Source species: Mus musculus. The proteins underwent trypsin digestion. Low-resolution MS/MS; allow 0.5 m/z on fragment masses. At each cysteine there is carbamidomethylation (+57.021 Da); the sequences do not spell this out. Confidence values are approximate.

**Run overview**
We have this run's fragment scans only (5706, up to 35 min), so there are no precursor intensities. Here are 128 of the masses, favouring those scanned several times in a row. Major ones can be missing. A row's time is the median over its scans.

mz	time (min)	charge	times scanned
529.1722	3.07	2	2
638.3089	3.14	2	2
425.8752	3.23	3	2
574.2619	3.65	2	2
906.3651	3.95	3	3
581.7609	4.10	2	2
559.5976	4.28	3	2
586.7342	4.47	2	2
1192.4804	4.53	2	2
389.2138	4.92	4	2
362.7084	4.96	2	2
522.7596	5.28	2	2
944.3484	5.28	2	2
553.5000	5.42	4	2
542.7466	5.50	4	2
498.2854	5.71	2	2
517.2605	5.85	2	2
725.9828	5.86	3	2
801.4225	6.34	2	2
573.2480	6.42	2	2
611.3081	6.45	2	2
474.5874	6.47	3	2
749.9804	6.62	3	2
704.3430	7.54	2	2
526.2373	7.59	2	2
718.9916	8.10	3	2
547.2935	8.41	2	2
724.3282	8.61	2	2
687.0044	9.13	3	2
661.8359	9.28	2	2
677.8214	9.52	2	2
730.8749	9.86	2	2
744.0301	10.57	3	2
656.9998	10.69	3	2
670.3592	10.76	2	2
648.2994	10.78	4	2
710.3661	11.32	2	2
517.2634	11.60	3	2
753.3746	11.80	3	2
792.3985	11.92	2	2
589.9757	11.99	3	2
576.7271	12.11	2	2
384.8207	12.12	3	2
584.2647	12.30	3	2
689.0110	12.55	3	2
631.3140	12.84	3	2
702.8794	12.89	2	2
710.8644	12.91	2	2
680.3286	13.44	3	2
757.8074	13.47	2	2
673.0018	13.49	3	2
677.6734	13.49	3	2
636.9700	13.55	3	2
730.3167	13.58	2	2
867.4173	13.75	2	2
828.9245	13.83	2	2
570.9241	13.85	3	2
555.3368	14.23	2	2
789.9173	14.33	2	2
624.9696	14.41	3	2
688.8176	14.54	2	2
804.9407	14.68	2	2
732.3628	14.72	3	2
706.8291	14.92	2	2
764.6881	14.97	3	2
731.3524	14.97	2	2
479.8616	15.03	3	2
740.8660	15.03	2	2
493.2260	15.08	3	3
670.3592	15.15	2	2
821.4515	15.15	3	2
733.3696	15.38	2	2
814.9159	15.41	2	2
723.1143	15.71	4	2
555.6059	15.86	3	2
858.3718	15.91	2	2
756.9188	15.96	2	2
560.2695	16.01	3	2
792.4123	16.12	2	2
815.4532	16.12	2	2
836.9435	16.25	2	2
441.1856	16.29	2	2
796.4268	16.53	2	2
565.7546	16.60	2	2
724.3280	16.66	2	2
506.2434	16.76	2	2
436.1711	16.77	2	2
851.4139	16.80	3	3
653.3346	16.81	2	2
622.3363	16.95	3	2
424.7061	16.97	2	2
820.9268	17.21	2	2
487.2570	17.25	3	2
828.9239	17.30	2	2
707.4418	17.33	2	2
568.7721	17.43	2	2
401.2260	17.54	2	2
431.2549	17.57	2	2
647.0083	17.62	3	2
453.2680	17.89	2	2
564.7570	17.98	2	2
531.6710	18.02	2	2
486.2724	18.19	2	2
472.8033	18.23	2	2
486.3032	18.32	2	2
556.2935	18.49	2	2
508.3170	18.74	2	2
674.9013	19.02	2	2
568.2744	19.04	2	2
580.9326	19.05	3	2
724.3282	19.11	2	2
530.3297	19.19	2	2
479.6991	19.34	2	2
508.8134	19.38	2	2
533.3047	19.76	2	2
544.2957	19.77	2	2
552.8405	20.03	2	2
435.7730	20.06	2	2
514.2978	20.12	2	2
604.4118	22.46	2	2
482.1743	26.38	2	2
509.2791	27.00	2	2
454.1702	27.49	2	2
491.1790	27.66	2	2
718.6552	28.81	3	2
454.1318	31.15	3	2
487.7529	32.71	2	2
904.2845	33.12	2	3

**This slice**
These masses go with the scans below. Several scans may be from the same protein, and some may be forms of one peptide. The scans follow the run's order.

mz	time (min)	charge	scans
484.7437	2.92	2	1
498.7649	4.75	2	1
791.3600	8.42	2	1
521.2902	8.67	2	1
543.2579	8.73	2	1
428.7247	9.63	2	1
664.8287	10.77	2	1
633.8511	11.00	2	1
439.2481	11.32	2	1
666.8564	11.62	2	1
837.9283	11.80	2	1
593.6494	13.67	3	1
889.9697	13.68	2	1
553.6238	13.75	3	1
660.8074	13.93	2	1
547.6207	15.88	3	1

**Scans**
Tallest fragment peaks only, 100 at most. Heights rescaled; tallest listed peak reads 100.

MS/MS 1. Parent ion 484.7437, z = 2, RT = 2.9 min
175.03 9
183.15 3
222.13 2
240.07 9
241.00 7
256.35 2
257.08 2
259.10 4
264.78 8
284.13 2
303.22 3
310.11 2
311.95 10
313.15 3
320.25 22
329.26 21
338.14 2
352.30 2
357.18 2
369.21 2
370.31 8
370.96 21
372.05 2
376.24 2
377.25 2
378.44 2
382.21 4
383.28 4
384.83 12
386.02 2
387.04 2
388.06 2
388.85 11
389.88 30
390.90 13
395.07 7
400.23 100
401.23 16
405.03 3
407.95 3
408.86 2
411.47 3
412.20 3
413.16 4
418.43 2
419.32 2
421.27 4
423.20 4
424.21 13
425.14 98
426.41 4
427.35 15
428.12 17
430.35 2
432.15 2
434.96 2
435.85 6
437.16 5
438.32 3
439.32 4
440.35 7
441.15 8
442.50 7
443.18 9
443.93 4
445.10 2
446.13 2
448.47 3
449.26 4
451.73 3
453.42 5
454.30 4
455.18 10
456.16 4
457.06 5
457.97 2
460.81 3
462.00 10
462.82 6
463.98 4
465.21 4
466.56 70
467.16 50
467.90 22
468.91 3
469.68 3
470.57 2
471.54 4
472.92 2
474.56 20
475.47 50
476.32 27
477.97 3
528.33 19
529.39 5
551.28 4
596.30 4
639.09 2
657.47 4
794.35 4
Marked peaks: y3 = 400.23, precursor-H2O++ = 475.47, y5++ = 329.26, y4 = 528.33, y3 isotope = 401.23, b4-NH3 = 424.21, b3 = 311.95, y1 = 175.03, y4++ = 264.78, b4 = 441.15, y4 isotope = 529.39, b4-H2O = 423.20, y5 = 657.47, b5-H2O = 551.28, b7 = 794.35, y2 = 303.22, b2 = 183.15
First choice: (pyro)-QAEEKPQR (confidence 99%)
Source protein: Cytoskeleton-associated protein 5 (Ckap5, A2AGT5)

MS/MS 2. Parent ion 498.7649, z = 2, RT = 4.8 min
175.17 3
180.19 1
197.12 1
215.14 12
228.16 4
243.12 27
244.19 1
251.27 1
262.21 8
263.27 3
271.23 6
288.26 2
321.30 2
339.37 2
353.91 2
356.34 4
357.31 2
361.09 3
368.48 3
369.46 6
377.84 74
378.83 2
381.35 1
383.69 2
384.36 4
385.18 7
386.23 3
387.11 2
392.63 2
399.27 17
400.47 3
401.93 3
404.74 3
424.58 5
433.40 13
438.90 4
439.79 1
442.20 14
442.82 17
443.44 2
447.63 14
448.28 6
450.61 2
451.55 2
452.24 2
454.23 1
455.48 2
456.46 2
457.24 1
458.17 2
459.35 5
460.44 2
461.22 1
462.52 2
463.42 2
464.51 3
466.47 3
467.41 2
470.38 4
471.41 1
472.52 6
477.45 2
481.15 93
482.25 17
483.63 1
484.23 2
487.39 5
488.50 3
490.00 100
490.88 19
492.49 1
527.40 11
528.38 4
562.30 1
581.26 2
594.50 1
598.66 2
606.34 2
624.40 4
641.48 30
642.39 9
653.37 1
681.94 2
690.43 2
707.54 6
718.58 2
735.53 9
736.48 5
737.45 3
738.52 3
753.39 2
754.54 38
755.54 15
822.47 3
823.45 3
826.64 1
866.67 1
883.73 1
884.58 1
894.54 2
Marked peaks: precursor-H2O++ = 490.00, y6++ = 377.84, y6 = 754.54, y5 = 641.48, b2 = 243.12, y3 = 399.27, y6 isotope = 755.54, y7++ = 442.20, y7-H2O++ = 433.40, a2 = 215.14, y4 = 527.40, y5 isotope = 642.39, b6 = 735.53, y2 = 262.21, a6 = 707.54, b3 = 356.34, y4 isotope = 528.38, y5-NH3 = 624.40, b4 = 470.38, b7 = 822.47, y1 = 175.17, y5++ = 321.30, b3 isotope = 357.31, b4 isotope = 471.41
First choice: LELNQHSR (confidence 99%)
Source protein: Acetyl-CoA carboxylase 1 (Acaca, Q5SWU9)

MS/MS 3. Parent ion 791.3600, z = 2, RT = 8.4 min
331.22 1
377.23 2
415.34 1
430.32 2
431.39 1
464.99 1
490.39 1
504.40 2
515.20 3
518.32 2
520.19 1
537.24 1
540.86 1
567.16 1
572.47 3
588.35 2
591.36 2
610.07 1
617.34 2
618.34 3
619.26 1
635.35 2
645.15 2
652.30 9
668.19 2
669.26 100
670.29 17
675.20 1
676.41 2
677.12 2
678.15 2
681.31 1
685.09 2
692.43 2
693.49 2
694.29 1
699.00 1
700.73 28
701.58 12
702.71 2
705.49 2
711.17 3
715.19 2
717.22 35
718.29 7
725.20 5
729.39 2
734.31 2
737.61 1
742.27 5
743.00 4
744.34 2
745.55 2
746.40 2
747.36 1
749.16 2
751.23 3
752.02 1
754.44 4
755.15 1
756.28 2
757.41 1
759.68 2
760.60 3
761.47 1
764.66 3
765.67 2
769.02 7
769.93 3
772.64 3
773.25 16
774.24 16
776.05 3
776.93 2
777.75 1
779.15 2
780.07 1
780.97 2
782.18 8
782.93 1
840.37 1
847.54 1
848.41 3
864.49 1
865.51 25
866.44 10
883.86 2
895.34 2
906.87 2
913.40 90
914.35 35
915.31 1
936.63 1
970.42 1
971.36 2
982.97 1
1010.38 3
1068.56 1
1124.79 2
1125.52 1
Marked peaks: y7 = 669.26, b8 = 913.40, b6 = 717.22, b8 isotope = 914.35, y9 = 865.51, y7 isotope = 670.29, y9 isotope = 866.44, y7-NH3 = 652.30, b6 isotope = 718.29, y5 = 515.20, b5 = 618.34, y8-NH3 = 751.23, b9 = 1010.38, y9-NH3 = 848.41, b5 isotope = 619.26
First choice: MADHYVPVPGGPNNN (confidence 99%)
Source protein: Acetyl-CoA carboxylase 1 (Acaca, Q5SWU9)

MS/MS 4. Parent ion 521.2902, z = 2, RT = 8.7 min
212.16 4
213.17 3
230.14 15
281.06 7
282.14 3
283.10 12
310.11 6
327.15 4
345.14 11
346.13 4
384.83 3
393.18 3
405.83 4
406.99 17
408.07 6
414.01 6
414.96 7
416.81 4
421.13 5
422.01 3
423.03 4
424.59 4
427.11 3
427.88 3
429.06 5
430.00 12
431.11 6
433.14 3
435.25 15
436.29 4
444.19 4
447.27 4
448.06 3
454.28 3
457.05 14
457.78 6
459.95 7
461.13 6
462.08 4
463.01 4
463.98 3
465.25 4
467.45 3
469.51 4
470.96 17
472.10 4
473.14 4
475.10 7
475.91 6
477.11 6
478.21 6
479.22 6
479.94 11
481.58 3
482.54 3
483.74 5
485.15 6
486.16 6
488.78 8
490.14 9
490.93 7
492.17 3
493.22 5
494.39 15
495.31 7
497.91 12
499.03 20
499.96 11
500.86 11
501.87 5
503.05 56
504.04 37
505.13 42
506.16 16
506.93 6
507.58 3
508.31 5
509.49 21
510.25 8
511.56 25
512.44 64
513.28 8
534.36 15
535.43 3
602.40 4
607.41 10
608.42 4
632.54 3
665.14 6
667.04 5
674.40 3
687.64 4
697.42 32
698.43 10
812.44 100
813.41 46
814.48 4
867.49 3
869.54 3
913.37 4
Marked peaks: y6 = 812.44, precursor-H2O++ = 512.44, y6 isotope = 813.41, y5 = 697.42, y6++ = 406.99, y7++ = 470.96, y3 = 435.25, y4 = 534.36, b2 = 230.14, b3 = 345.14, y5 isotope = 698.43, b5 = 607.41, b4-H2O = 490.14, b4 = 508.31, b5 isotope = 608.42, b3-H2O = 327.15, b2-H2O = 212.16, y3 isotope = 436.29, y4 isotope = 535.43, b7 = 867.49
First choice: TKDYVFLR (confidence 99%)
Source protein: Probable helicase with zinc finger domain (Helz, Q6DFV5)

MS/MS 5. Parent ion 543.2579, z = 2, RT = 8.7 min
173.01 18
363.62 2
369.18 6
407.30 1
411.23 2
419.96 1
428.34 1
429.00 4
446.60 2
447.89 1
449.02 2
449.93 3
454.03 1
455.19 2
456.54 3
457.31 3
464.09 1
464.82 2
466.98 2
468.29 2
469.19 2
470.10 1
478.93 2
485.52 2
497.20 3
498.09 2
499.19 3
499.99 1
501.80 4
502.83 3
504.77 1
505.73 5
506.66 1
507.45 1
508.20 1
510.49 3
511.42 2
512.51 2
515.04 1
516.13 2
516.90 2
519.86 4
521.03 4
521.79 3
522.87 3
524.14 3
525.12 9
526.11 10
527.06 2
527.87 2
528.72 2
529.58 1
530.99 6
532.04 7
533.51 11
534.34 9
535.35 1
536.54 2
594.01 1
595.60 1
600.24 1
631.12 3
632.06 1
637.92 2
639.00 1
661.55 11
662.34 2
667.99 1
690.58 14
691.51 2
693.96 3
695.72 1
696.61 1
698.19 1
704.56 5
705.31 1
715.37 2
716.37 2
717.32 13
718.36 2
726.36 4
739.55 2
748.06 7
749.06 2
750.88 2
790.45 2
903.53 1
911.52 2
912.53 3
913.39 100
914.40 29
Against scan 3, this peptide measures about 496.20 Da lighter. The peaks in common include scan 3's b6 and b8. Moved by the same mass: scan 3's y7 to 173.01 (y2 here), y9 to 369.18 (y4 here).
Marked peaks: b8 = 913.39, b8 isotope = 914.40, y2 = 173.01, b6 = 717.32, y4 = 369.18, b6 isotope = 718.36
First choice: MADHYVPVPG (confidence 99%)
Source protein: Acetyl-CoA carboxylase 1 (Acaca, Q5SWU9)

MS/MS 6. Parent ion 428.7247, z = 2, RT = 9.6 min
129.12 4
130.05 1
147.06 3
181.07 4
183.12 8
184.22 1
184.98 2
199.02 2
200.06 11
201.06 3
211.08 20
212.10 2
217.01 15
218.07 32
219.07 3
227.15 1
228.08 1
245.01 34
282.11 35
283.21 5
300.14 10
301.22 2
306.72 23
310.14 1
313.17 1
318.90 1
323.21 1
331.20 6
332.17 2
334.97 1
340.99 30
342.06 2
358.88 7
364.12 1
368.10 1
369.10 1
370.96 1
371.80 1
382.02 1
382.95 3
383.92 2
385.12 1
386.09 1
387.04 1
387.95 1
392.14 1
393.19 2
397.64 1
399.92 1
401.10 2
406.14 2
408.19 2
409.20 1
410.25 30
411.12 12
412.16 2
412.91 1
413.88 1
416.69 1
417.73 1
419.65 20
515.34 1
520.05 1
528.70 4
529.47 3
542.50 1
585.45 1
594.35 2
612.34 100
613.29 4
Marked peaks: y6 = 612.34, b2 = 245.01, y2 = 218.07, y6++ = 306.72, precursor-H2O++ = 419.65, a2 = 217.01, y2-H2O = 200.06, y3 = 331.20, y1-H2O = 129.12, y6 isotope = 613.29, y1 = 147.06
First choice: DEPSPLAK (confidence 99%)
Source protein: Acetyl-CoA carboxylase 1 (Acaca, Q5SWU9)

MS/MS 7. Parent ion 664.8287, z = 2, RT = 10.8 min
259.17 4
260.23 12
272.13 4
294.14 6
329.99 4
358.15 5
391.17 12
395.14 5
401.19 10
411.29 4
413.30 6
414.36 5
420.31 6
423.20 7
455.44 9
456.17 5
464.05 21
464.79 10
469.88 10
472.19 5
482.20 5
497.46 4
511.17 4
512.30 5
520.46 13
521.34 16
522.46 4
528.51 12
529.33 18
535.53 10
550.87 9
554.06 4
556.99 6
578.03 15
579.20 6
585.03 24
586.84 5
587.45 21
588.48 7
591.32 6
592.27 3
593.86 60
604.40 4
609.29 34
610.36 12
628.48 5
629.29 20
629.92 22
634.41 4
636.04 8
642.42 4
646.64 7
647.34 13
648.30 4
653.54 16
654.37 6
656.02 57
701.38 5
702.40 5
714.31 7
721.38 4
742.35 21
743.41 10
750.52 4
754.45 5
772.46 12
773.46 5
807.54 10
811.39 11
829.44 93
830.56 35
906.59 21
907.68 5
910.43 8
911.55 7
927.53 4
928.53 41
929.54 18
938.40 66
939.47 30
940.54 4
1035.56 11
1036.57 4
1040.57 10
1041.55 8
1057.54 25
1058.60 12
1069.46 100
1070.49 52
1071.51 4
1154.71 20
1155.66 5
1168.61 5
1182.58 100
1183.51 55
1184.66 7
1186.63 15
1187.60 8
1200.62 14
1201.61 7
Marked peaks: b10 = 1069.46, b11 = 1182.58, b9 = 938.40, y10++ = 593.86, precursor-H2O++ = 656.02, b11 isotope = 1183.51, b10 isotope = 1070.49, b9 isotope = 939.47, y9 = 1057.54, y5 = 587.45, b7 = 742.35, y8 = 906.59, y11++ = 629.29, y9++ = 529.33, y10 = 1186.63, y3 = 391.17, y2 = 260.23, y9 isotope = 1058.60, a8 = 811.39, y7 = 807.54, b7 isotope = 743.41, y9-NH3 = 1040.57, y10 isotope = 1187.60, a9 = 910.43, a7 = 714.31, b4 = 423.20, y5 isotope = 588.48, a4 = 395.14, y8 isotope = 907.68, y10-H2O = 1168.61, y6 = 750.52, b3 = 272.13
First choice: AAEEVGYPVMIK, carrying a sodium ion in place of a proton (+21.982 Da) at an undetermined site (confidence 90%)
Source protein: Acetyl-CoA carboxylase 1 (Acaca, Q5SWU9)

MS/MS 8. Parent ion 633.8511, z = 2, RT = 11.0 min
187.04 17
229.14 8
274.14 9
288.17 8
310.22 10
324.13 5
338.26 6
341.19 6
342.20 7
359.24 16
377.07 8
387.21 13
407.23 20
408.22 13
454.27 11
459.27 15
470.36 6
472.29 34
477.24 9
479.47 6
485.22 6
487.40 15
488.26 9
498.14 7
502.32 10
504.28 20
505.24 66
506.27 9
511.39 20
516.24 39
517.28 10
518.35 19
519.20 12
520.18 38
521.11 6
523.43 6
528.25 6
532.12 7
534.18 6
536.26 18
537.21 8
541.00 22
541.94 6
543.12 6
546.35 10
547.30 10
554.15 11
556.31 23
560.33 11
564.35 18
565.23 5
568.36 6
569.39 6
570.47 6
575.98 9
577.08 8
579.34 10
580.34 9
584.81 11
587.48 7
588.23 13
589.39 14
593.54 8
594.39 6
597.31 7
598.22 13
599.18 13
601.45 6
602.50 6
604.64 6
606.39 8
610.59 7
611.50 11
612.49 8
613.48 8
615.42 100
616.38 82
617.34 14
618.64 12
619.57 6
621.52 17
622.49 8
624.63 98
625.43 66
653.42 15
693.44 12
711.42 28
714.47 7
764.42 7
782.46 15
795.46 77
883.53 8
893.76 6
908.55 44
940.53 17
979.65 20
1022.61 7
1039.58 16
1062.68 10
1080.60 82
Marked peaks: precursor-H2O++ = 624.63, b11 = 1080.60, b8 = 795.46, b9 = 908.55, y5 = 472.29, y8 = 711.42, b5 = 556.31, b10 = 979.65, y2 = 187.04, y4 = 359.24, y9 = 782.46, b6 = 653.42, y8-H2O = 693.44, y5-H2O = 454.27, b11-H2O = 1062.68, y3 = 288.17, y9-H2O = 764.42, y11-H2O = 1022.61, y4-NH3 = 342.20, b3-H2O = 338.26, y4-H2O = 341.19, b4 = 485.22, a5 = 528.25
First choice: IIEEAPAAIATPA (confidence 99%)
Source protein: Acetyl-CoA carboxylase 1 (Acaca, Q5SWU9)

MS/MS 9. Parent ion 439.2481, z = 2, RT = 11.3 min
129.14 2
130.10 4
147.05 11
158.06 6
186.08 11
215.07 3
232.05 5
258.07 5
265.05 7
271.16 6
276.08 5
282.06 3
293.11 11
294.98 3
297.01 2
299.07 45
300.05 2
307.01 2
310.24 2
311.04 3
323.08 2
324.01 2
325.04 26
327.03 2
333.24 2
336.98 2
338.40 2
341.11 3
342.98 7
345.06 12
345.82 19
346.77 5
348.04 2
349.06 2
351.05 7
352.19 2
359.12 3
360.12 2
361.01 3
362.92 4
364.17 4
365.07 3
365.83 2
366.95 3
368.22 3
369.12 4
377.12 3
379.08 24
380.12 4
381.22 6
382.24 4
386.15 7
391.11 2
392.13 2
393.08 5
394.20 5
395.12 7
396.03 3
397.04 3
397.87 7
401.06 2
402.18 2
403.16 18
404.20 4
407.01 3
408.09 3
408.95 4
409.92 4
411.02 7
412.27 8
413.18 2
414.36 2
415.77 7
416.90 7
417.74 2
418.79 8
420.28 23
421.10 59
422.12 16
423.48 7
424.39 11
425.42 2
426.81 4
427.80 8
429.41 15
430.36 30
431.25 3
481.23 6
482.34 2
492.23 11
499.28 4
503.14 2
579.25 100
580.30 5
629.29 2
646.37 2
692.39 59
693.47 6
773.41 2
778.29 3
Marked peaks: y5 = 579.25, y6 = 692.39, b3 = 299.07, precursor-H2O++ = 430.36, y3 = 379.08, b2 = 186.08, y4 = 492.23, b4 = 386.15, b5-H2O = 481.23, y6 isotope = 693.47, a3 = 271.16, y2 = 232.05, y5 isotope = 580.30, b5 = 499.28, y3 isotope = 380.12, b4-NH3 = 369.12, b4-H2O = 368.22, y2-NH3 = 215.07, b3-NH3 = 282.06, b6-NH3 = 629.29, b5-H2O isotope = 482.34, b6 = 646.37
First choice: NAISLFGR (confidence 99%)
Source protein: Acetyl-CoA carboxylase 1 (Acaca, Q5SWU9)

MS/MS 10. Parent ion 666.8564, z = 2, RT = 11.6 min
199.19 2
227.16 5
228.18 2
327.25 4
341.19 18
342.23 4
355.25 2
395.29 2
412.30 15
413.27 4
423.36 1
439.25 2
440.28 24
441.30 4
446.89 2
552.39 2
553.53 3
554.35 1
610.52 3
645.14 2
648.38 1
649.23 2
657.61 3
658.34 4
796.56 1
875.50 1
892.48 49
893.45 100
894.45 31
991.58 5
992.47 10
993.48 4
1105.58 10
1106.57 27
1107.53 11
Marked peaks: y7 = 893.45, y9 = 1106.57, b4 = 440.28, b3 = 341.19, a4 = 412.30, y9 isotope = 1107.53, y8 = 992.47, b2 = 227.16, b4 isotope = 441.30, y8 isotope = 993.48, y10++ = 610.52, y3 = 439.25, a2 = 199.19, y4 = 552.39, b6-H2O = 648.38
First choice: ILNVPQ(deam)DLYEK (confidence 85%); or ILN(deam)VPQDLYEK (confidence 15%)
Source protein: Acetyl-CoA carboxylase 1 (Acaca, Q5SWU9)

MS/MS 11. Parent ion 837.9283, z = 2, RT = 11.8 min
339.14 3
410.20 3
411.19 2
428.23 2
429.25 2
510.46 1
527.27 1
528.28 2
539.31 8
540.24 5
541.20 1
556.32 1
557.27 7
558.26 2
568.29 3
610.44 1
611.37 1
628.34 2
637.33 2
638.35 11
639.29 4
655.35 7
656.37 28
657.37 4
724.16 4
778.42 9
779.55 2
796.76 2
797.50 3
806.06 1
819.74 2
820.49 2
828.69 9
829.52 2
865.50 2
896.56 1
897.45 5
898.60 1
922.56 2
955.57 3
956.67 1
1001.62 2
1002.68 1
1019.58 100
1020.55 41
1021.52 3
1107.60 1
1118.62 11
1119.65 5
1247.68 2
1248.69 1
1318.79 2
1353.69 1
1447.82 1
Marked peaks: y9 = 1019.58, y9 isotope = 1020.55, b6 = 656.37, y10 = 1118.62, b6-H2O = 638.35, y6 = 778.42, precursor-H2O++ = 828.69, b5-H2O = 539.31, b5 = 557.27, y10 isotope = 1119.65, b9 = 897.45, b6 isotope = 657.37, y4 = 568.29, b3-H2O = 339.14, b4-H2O = 410.20, y12 = 1318.79, y11 = 1247.68, y7 = 865.50, y9-H2O = 1001.62, y6 isotope = 779.55, b4 = 428.23, b5 isotope = 558.26, b11 = 1107.60, y9-H2O isotope = 1002.68, y11 isotope = 1248.69, b9 isotope = 898.60, b13 = 1353.69
First choice: QVQ(deam)AEVPGSPIFVM(ox)R (confidence 60%); or Q(deam)VQAEVPGSPIFVM(ox)R (confidence 35%)
Source protein: Acetyl-CoA carboxylase 1 (Acaca, Q5SWU9)

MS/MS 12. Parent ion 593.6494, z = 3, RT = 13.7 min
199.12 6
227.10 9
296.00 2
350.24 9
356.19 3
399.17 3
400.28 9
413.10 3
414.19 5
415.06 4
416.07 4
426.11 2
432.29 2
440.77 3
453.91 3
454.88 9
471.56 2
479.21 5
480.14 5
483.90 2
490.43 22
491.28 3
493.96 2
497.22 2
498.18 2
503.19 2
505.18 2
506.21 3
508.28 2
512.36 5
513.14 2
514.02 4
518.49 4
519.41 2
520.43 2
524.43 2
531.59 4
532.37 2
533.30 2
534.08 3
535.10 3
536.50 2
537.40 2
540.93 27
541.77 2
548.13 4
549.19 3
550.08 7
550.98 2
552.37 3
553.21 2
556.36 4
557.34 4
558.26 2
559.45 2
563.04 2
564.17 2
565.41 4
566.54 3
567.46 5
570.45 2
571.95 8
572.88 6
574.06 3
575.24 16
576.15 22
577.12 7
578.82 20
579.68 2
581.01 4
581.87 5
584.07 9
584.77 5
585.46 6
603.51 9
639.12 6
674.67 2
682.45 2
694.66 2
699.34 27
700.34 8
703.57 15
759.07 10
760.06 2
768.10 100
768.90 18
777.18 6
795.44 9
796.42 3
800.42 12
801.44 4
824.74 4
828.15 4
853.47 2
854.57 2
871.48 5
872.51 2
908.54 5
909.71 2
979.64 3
Compared with scan 8, the neutral mass is about 512.24 Da heavier. Recurring here: scan 8's b5, b8, b9 and b10. Moved by the same mass: that scan's y2 to 699.34 (y6 here), y3 to 800.42 (y7 here), y4 to 871.48 (y8 here).
Marked peaks: y15-H2O++ = 768.10, y6 = 699.34, b11++ = 540.93, b10++ = 490.43, y14-H2O++ = 703.57, y7 = 800.42, b9++ = 454.88, b2 = 227.10, y6++ = 350.24, b8 = 795.44, y12-H2O++ = 603.51, y6 isotope = 700.34, y8 = 871.48, b9 = 908.54, b5 = 556.36, y7 isotope = 801.44, b8 isotope = 796.42, b10 = 979.64, b3 = 356.19, y8 isotope = 872.51, b9 isotope = 909.71
First choice: IIEEAPAAIATPAVFEH (confidence 99%)
Source protein: Acetyl-CoA carboxylase 1 (Acaca, Q5SWU9)

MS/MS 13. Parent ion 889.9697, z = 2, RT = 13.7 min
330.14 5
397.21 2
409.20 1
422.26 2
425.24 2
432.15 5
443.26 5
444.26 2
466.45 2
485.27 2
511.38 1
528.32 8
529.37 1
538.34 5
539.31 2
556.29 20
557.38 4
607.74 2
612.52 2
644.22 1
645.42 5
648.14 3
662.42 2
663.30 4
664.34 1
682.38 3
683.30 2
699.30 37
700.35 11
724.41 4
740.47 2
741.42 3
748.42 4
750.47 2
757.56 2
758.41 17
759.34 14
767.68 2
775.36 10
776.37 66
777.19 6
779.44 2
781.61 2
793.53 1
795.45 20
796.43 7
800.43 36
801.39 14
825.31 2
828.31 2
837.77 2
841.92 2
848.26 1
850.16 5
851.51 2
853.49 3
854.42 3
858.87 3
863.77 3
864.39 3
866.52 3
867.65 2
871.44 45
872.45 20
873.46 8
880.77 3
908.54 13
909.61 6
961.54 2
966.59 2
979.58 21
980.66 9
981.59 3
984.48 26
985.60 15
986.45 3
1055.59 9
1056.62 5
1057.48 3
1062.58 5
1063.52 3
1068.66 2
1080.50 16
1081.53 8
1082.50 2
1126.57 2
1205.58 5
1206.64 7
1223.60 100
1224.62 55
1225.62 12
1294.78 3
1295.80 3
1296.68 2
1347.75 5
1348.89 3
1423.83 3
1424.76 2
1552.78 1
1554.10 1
The same neutral mass as scan 12, in a different charge state and at about the same time. Recurring here: that scan's b5, b8, b9, b10, y6, y7 and y8.
Marked peaks: y12 = 1223.60, y12 isotope = 1224.62, y8 = 871.44, y6 = 699.30, y7 = 800.43, y9 = 984.48, b10 = 979.58, b8 = 795.45, b5 = 556.29, y8 isotope = 872.45, b11 = 1080.50, y9 isotope = 985.60, y7 isotope = 801.39, b9 = 908.54, y6 isotope = 700.35, b10 isotope = 980.66, y10 = 1055.59, b11 isotope = 1081.53, b8 isotope = 796.43, b9 isotope = 909.61, y12-H2O = 1205.58, b5-H2O = 538.34, b14 = 1347.75, b11-H2O = 1062.58, y3 = 432.15, y10 isotope = 1056.62, b7 = 724.41, b5 isotope = 557.38, b14 isotope = 1348.89, y8-H2O = 853.49, y13 = 1294.78, y6-NH3 = 682.38, y13 isotope = 1295.80, b11-H2O isotope = 1063.52, y14 = 1423.83, b4 = 485.27, y12++ = 612.52, y14 isotope = 1424.76, b10-H2O = 961.54
First choice: IIEEAPAAIATPAVFEH (confidence 99%)
Source protein: Acetyl-CoA carboxylase 1 (Acaca, Q5SWU9)

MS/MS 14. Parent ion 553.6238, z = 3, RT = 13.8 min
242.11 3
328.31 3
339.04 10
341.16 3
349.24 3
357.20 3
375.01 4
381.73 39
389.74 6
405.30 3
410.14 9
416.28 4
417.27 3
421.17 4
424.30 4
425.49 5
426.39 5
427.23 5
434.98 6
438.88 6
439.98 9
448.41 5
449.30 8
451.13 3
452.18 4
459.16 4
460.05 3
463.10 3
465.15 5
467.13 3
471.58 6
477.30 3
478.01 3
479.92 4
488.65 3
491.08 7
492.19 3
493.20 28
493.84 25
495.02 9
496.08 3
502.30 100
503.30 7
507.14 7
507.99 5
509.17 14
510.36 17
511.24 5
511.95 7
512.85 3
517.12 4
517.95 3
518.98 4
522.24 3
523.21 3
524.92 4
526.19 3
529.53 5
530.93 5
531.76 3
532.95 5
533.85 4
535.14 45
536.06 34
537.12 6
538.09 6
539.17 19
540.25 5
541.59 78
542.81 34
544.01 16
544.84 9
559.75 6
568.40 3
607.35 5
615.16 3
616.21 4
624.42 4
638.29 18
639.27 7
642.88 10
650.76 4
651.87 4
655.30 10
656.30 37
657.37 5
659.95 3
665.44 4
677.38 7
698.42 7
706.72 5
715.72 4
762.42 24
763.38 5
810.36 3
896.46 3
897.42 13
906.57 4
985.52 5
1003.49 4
Marked peaks: y9++ = 502.30, y6++ = 381.73, b6 = 656.30, y9-H2O++ = 493.20, y6 = 762.42, b5-H2O = 539.17, b6-H2O = 638.29, b9 = 897.42, y12-H2O++ = 642.88, b3-H2O = 339.04, b4-H2O = 410.14, b9++ = 449.30, y6 isotope = 763.38, b6 isotope = 657.37, y9 = 1003.49, y5 = 665.44, y8 = 906.57, b3 = 357.20, y3 = 405.30, b8 = 810.36
First choice: Q(deam)VQAEVPGSPIFVMR (confidence 85%); or QVQ(deam)AEVPGSPIFVMR (confidence 10%)
Source protein: Acetyl-CoA carboxylase 1 (Acaca, Q5SWU9)

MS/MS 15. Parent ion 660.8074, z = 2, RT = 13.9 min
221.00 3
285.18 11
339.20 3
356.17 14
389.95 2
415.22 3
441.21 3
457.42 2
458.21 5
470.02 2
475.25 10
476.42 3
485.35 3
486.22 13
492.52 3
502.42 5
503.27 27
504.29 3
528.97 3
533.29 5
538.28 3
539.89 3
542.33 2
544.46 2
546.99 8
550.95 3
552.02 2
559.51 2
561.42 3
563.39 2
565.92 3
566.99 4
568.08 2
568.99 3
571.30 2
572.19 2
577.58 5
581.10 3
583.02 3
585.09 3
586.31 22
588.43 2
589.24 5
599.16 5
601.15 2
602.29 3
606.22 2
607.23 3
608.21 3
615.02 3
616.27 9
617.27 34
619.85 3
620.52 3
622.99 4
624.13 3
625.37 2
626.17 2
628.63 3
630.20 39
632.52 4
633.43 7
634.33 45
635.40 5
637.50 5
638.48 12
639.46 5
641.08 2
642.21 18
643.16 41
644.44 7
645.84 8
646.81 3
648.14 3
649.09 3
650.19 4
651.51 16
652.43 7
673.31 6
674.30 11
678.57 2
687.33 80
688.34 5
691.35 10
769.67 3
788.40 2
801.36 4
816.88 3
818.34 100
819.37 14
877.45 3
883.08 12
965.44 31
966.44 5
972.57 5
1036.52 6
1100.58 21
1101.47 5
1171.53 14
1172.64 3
Marked peaks: y8 = 818.34, y7 = 687.33, b6 = 634.33, y6 = 630.20, b6-NH3 = 617.27, y9 = 965.44, b5 = 503.27, b11 = 1100.58, y8 isotope = 819.37, b4 = 356.17, b12 = 1171.53, b5-NH3 = 486.22, b7-NH3 = 674.30, b3 = 285.18, a5 = 475.25, b7 = 691.35, b6-H2O = 616.27, y10 = 1036.52, b7-H2O = 673.31, b10 = 972.57, b11 isotope = 1101.47, y9 isotope = 966.44, y5 = 533.29, y7 isotope = 688.34, b6 isotope = 635.40, y8-NH3 = 801.36, b12 isotope = 1172.64, b5-H2O = 485.35, b4-NH3 = 339.20, b5 isotope = 504.29, b8 = 788.40
First choice: NGIAFMGPPSQAM (confidence 99%)
Source protein: Acetyl-CoA carboxylase 1 (Acaca, Q5SWU9)

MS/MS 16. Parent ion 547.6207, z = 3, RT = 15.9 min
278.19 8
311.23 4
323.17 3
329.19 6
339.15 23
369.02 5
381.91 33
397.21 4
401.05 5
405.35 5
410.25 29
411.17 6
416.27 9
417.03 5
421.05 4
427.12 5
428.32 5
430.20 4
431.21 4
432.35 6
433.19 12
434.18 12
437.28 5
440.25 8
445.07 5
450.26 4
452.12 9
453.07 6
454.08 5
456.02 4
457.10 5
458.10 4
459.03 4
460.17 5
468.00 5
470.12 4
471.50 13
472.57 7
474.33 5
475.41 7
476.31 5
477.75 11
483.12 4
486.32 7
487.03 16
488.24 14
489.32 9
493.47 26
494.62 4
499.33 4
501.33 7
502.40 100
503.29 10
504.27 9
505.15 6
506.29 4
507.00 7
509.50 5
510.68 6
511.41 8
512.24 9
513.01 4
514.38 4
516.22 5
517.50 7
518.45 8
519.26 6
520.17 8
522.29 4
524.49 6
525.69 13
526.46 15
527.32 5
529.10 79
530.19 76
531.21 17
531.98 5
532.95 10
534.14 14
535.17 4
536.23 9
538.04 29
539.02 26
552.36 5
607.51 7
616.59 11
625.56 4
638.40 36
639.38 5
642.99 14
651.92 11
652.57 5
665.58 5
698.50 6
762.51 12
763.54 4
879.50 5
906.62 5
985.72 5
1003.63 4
Compared with scan 14, the neutral mass is about 18.01 Da lighter. Recurring here: scan 14's y3, y6, y6++, y8, y9 and y9++. Moved by the same mass: that scan's b3 to 339.15, b6 to 638.40, b9 to 879.50.
Marked peaks: y9++ = 502.40, b6 = 638.40, y6++ = 381.91, b4 = 410.25, y9-H2O++ = 493.47, b3 = 339.15, y12-H2O++ = 642.99, y6 = 762.51, y11++ = 616.59, y12++ = 651.92, y7-H2O++ = 416.27, b4 isotope = 411.17, y3 = 405.35, b6 isotope = 639.38, y8 = 906.62, b9 = 879.50, y4 = 552.36, b5-NH3 = 522.29, y6 isotope = 763.54, a3 = 311.23, y9 = 1003.63
First choice: (pyro)-QVQAEVPGSPIFVMR (confidence 99%)
Source protein: Acetyl-CoA carboxylase 1 (Acaca, Q5SWU9)

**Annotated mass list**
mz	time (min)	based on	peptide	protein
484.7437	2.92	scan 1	(pyro)-QAEEKPQR	Ckap5
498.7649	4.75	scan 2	LELNQHSR	Acaca
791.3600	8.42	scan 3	MADHYVPVPGGPNNN	Acaca
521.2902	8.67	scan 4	TKDYVFLR	Helz
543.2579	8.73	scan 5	MADHYVPVPG	Acaca
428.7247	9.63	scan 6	DEPSPLAK	Acaca
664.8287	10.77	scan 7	AAEEVGYPVMIK, carrying a sodium ion in place of a proton (+21.982 Da) at an undetermined site	Acaca
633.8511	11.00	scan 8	IIEEAPAAIATPA	Acaca
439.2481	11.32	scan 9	NAISLFGR	Acaca
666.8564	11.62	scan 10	ILNVPQ(deam)DLYEK (site uncertain)	Acaca
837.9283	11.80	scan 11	QVQ(deam)AEVPGSPIFVM(ox)R (site uncertain)	Acaca
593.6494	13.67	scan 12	IIEEAPAAIATPAVFEH	Acaca
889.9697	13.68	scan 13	IIEEAPAAIATPAVFEH	Acaca
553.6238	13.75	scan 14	Q(deam)VQAEVPGSPIFVMR (site uncertain)	Acaca
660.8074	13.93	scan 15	NGIAFMGPPSQAM	Acaca
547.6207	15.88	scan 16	(pyro)-QVQAEVPGSPIFVMR	Acaca

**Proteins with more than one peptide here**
- Scans 2, 3, 5, 6, 7, 8, 9, 10, 11, 12, 13, 14, 15 and 16: 11 peptides of Acetyl-CoA carboxylase 1 (Acaca, Q5SWU9). These scans cover residues 2-9, 11-18, 170-184, 224-236, 277-287, 299-310, 335-349, 368-375 and 386-402 of its 2345 residues.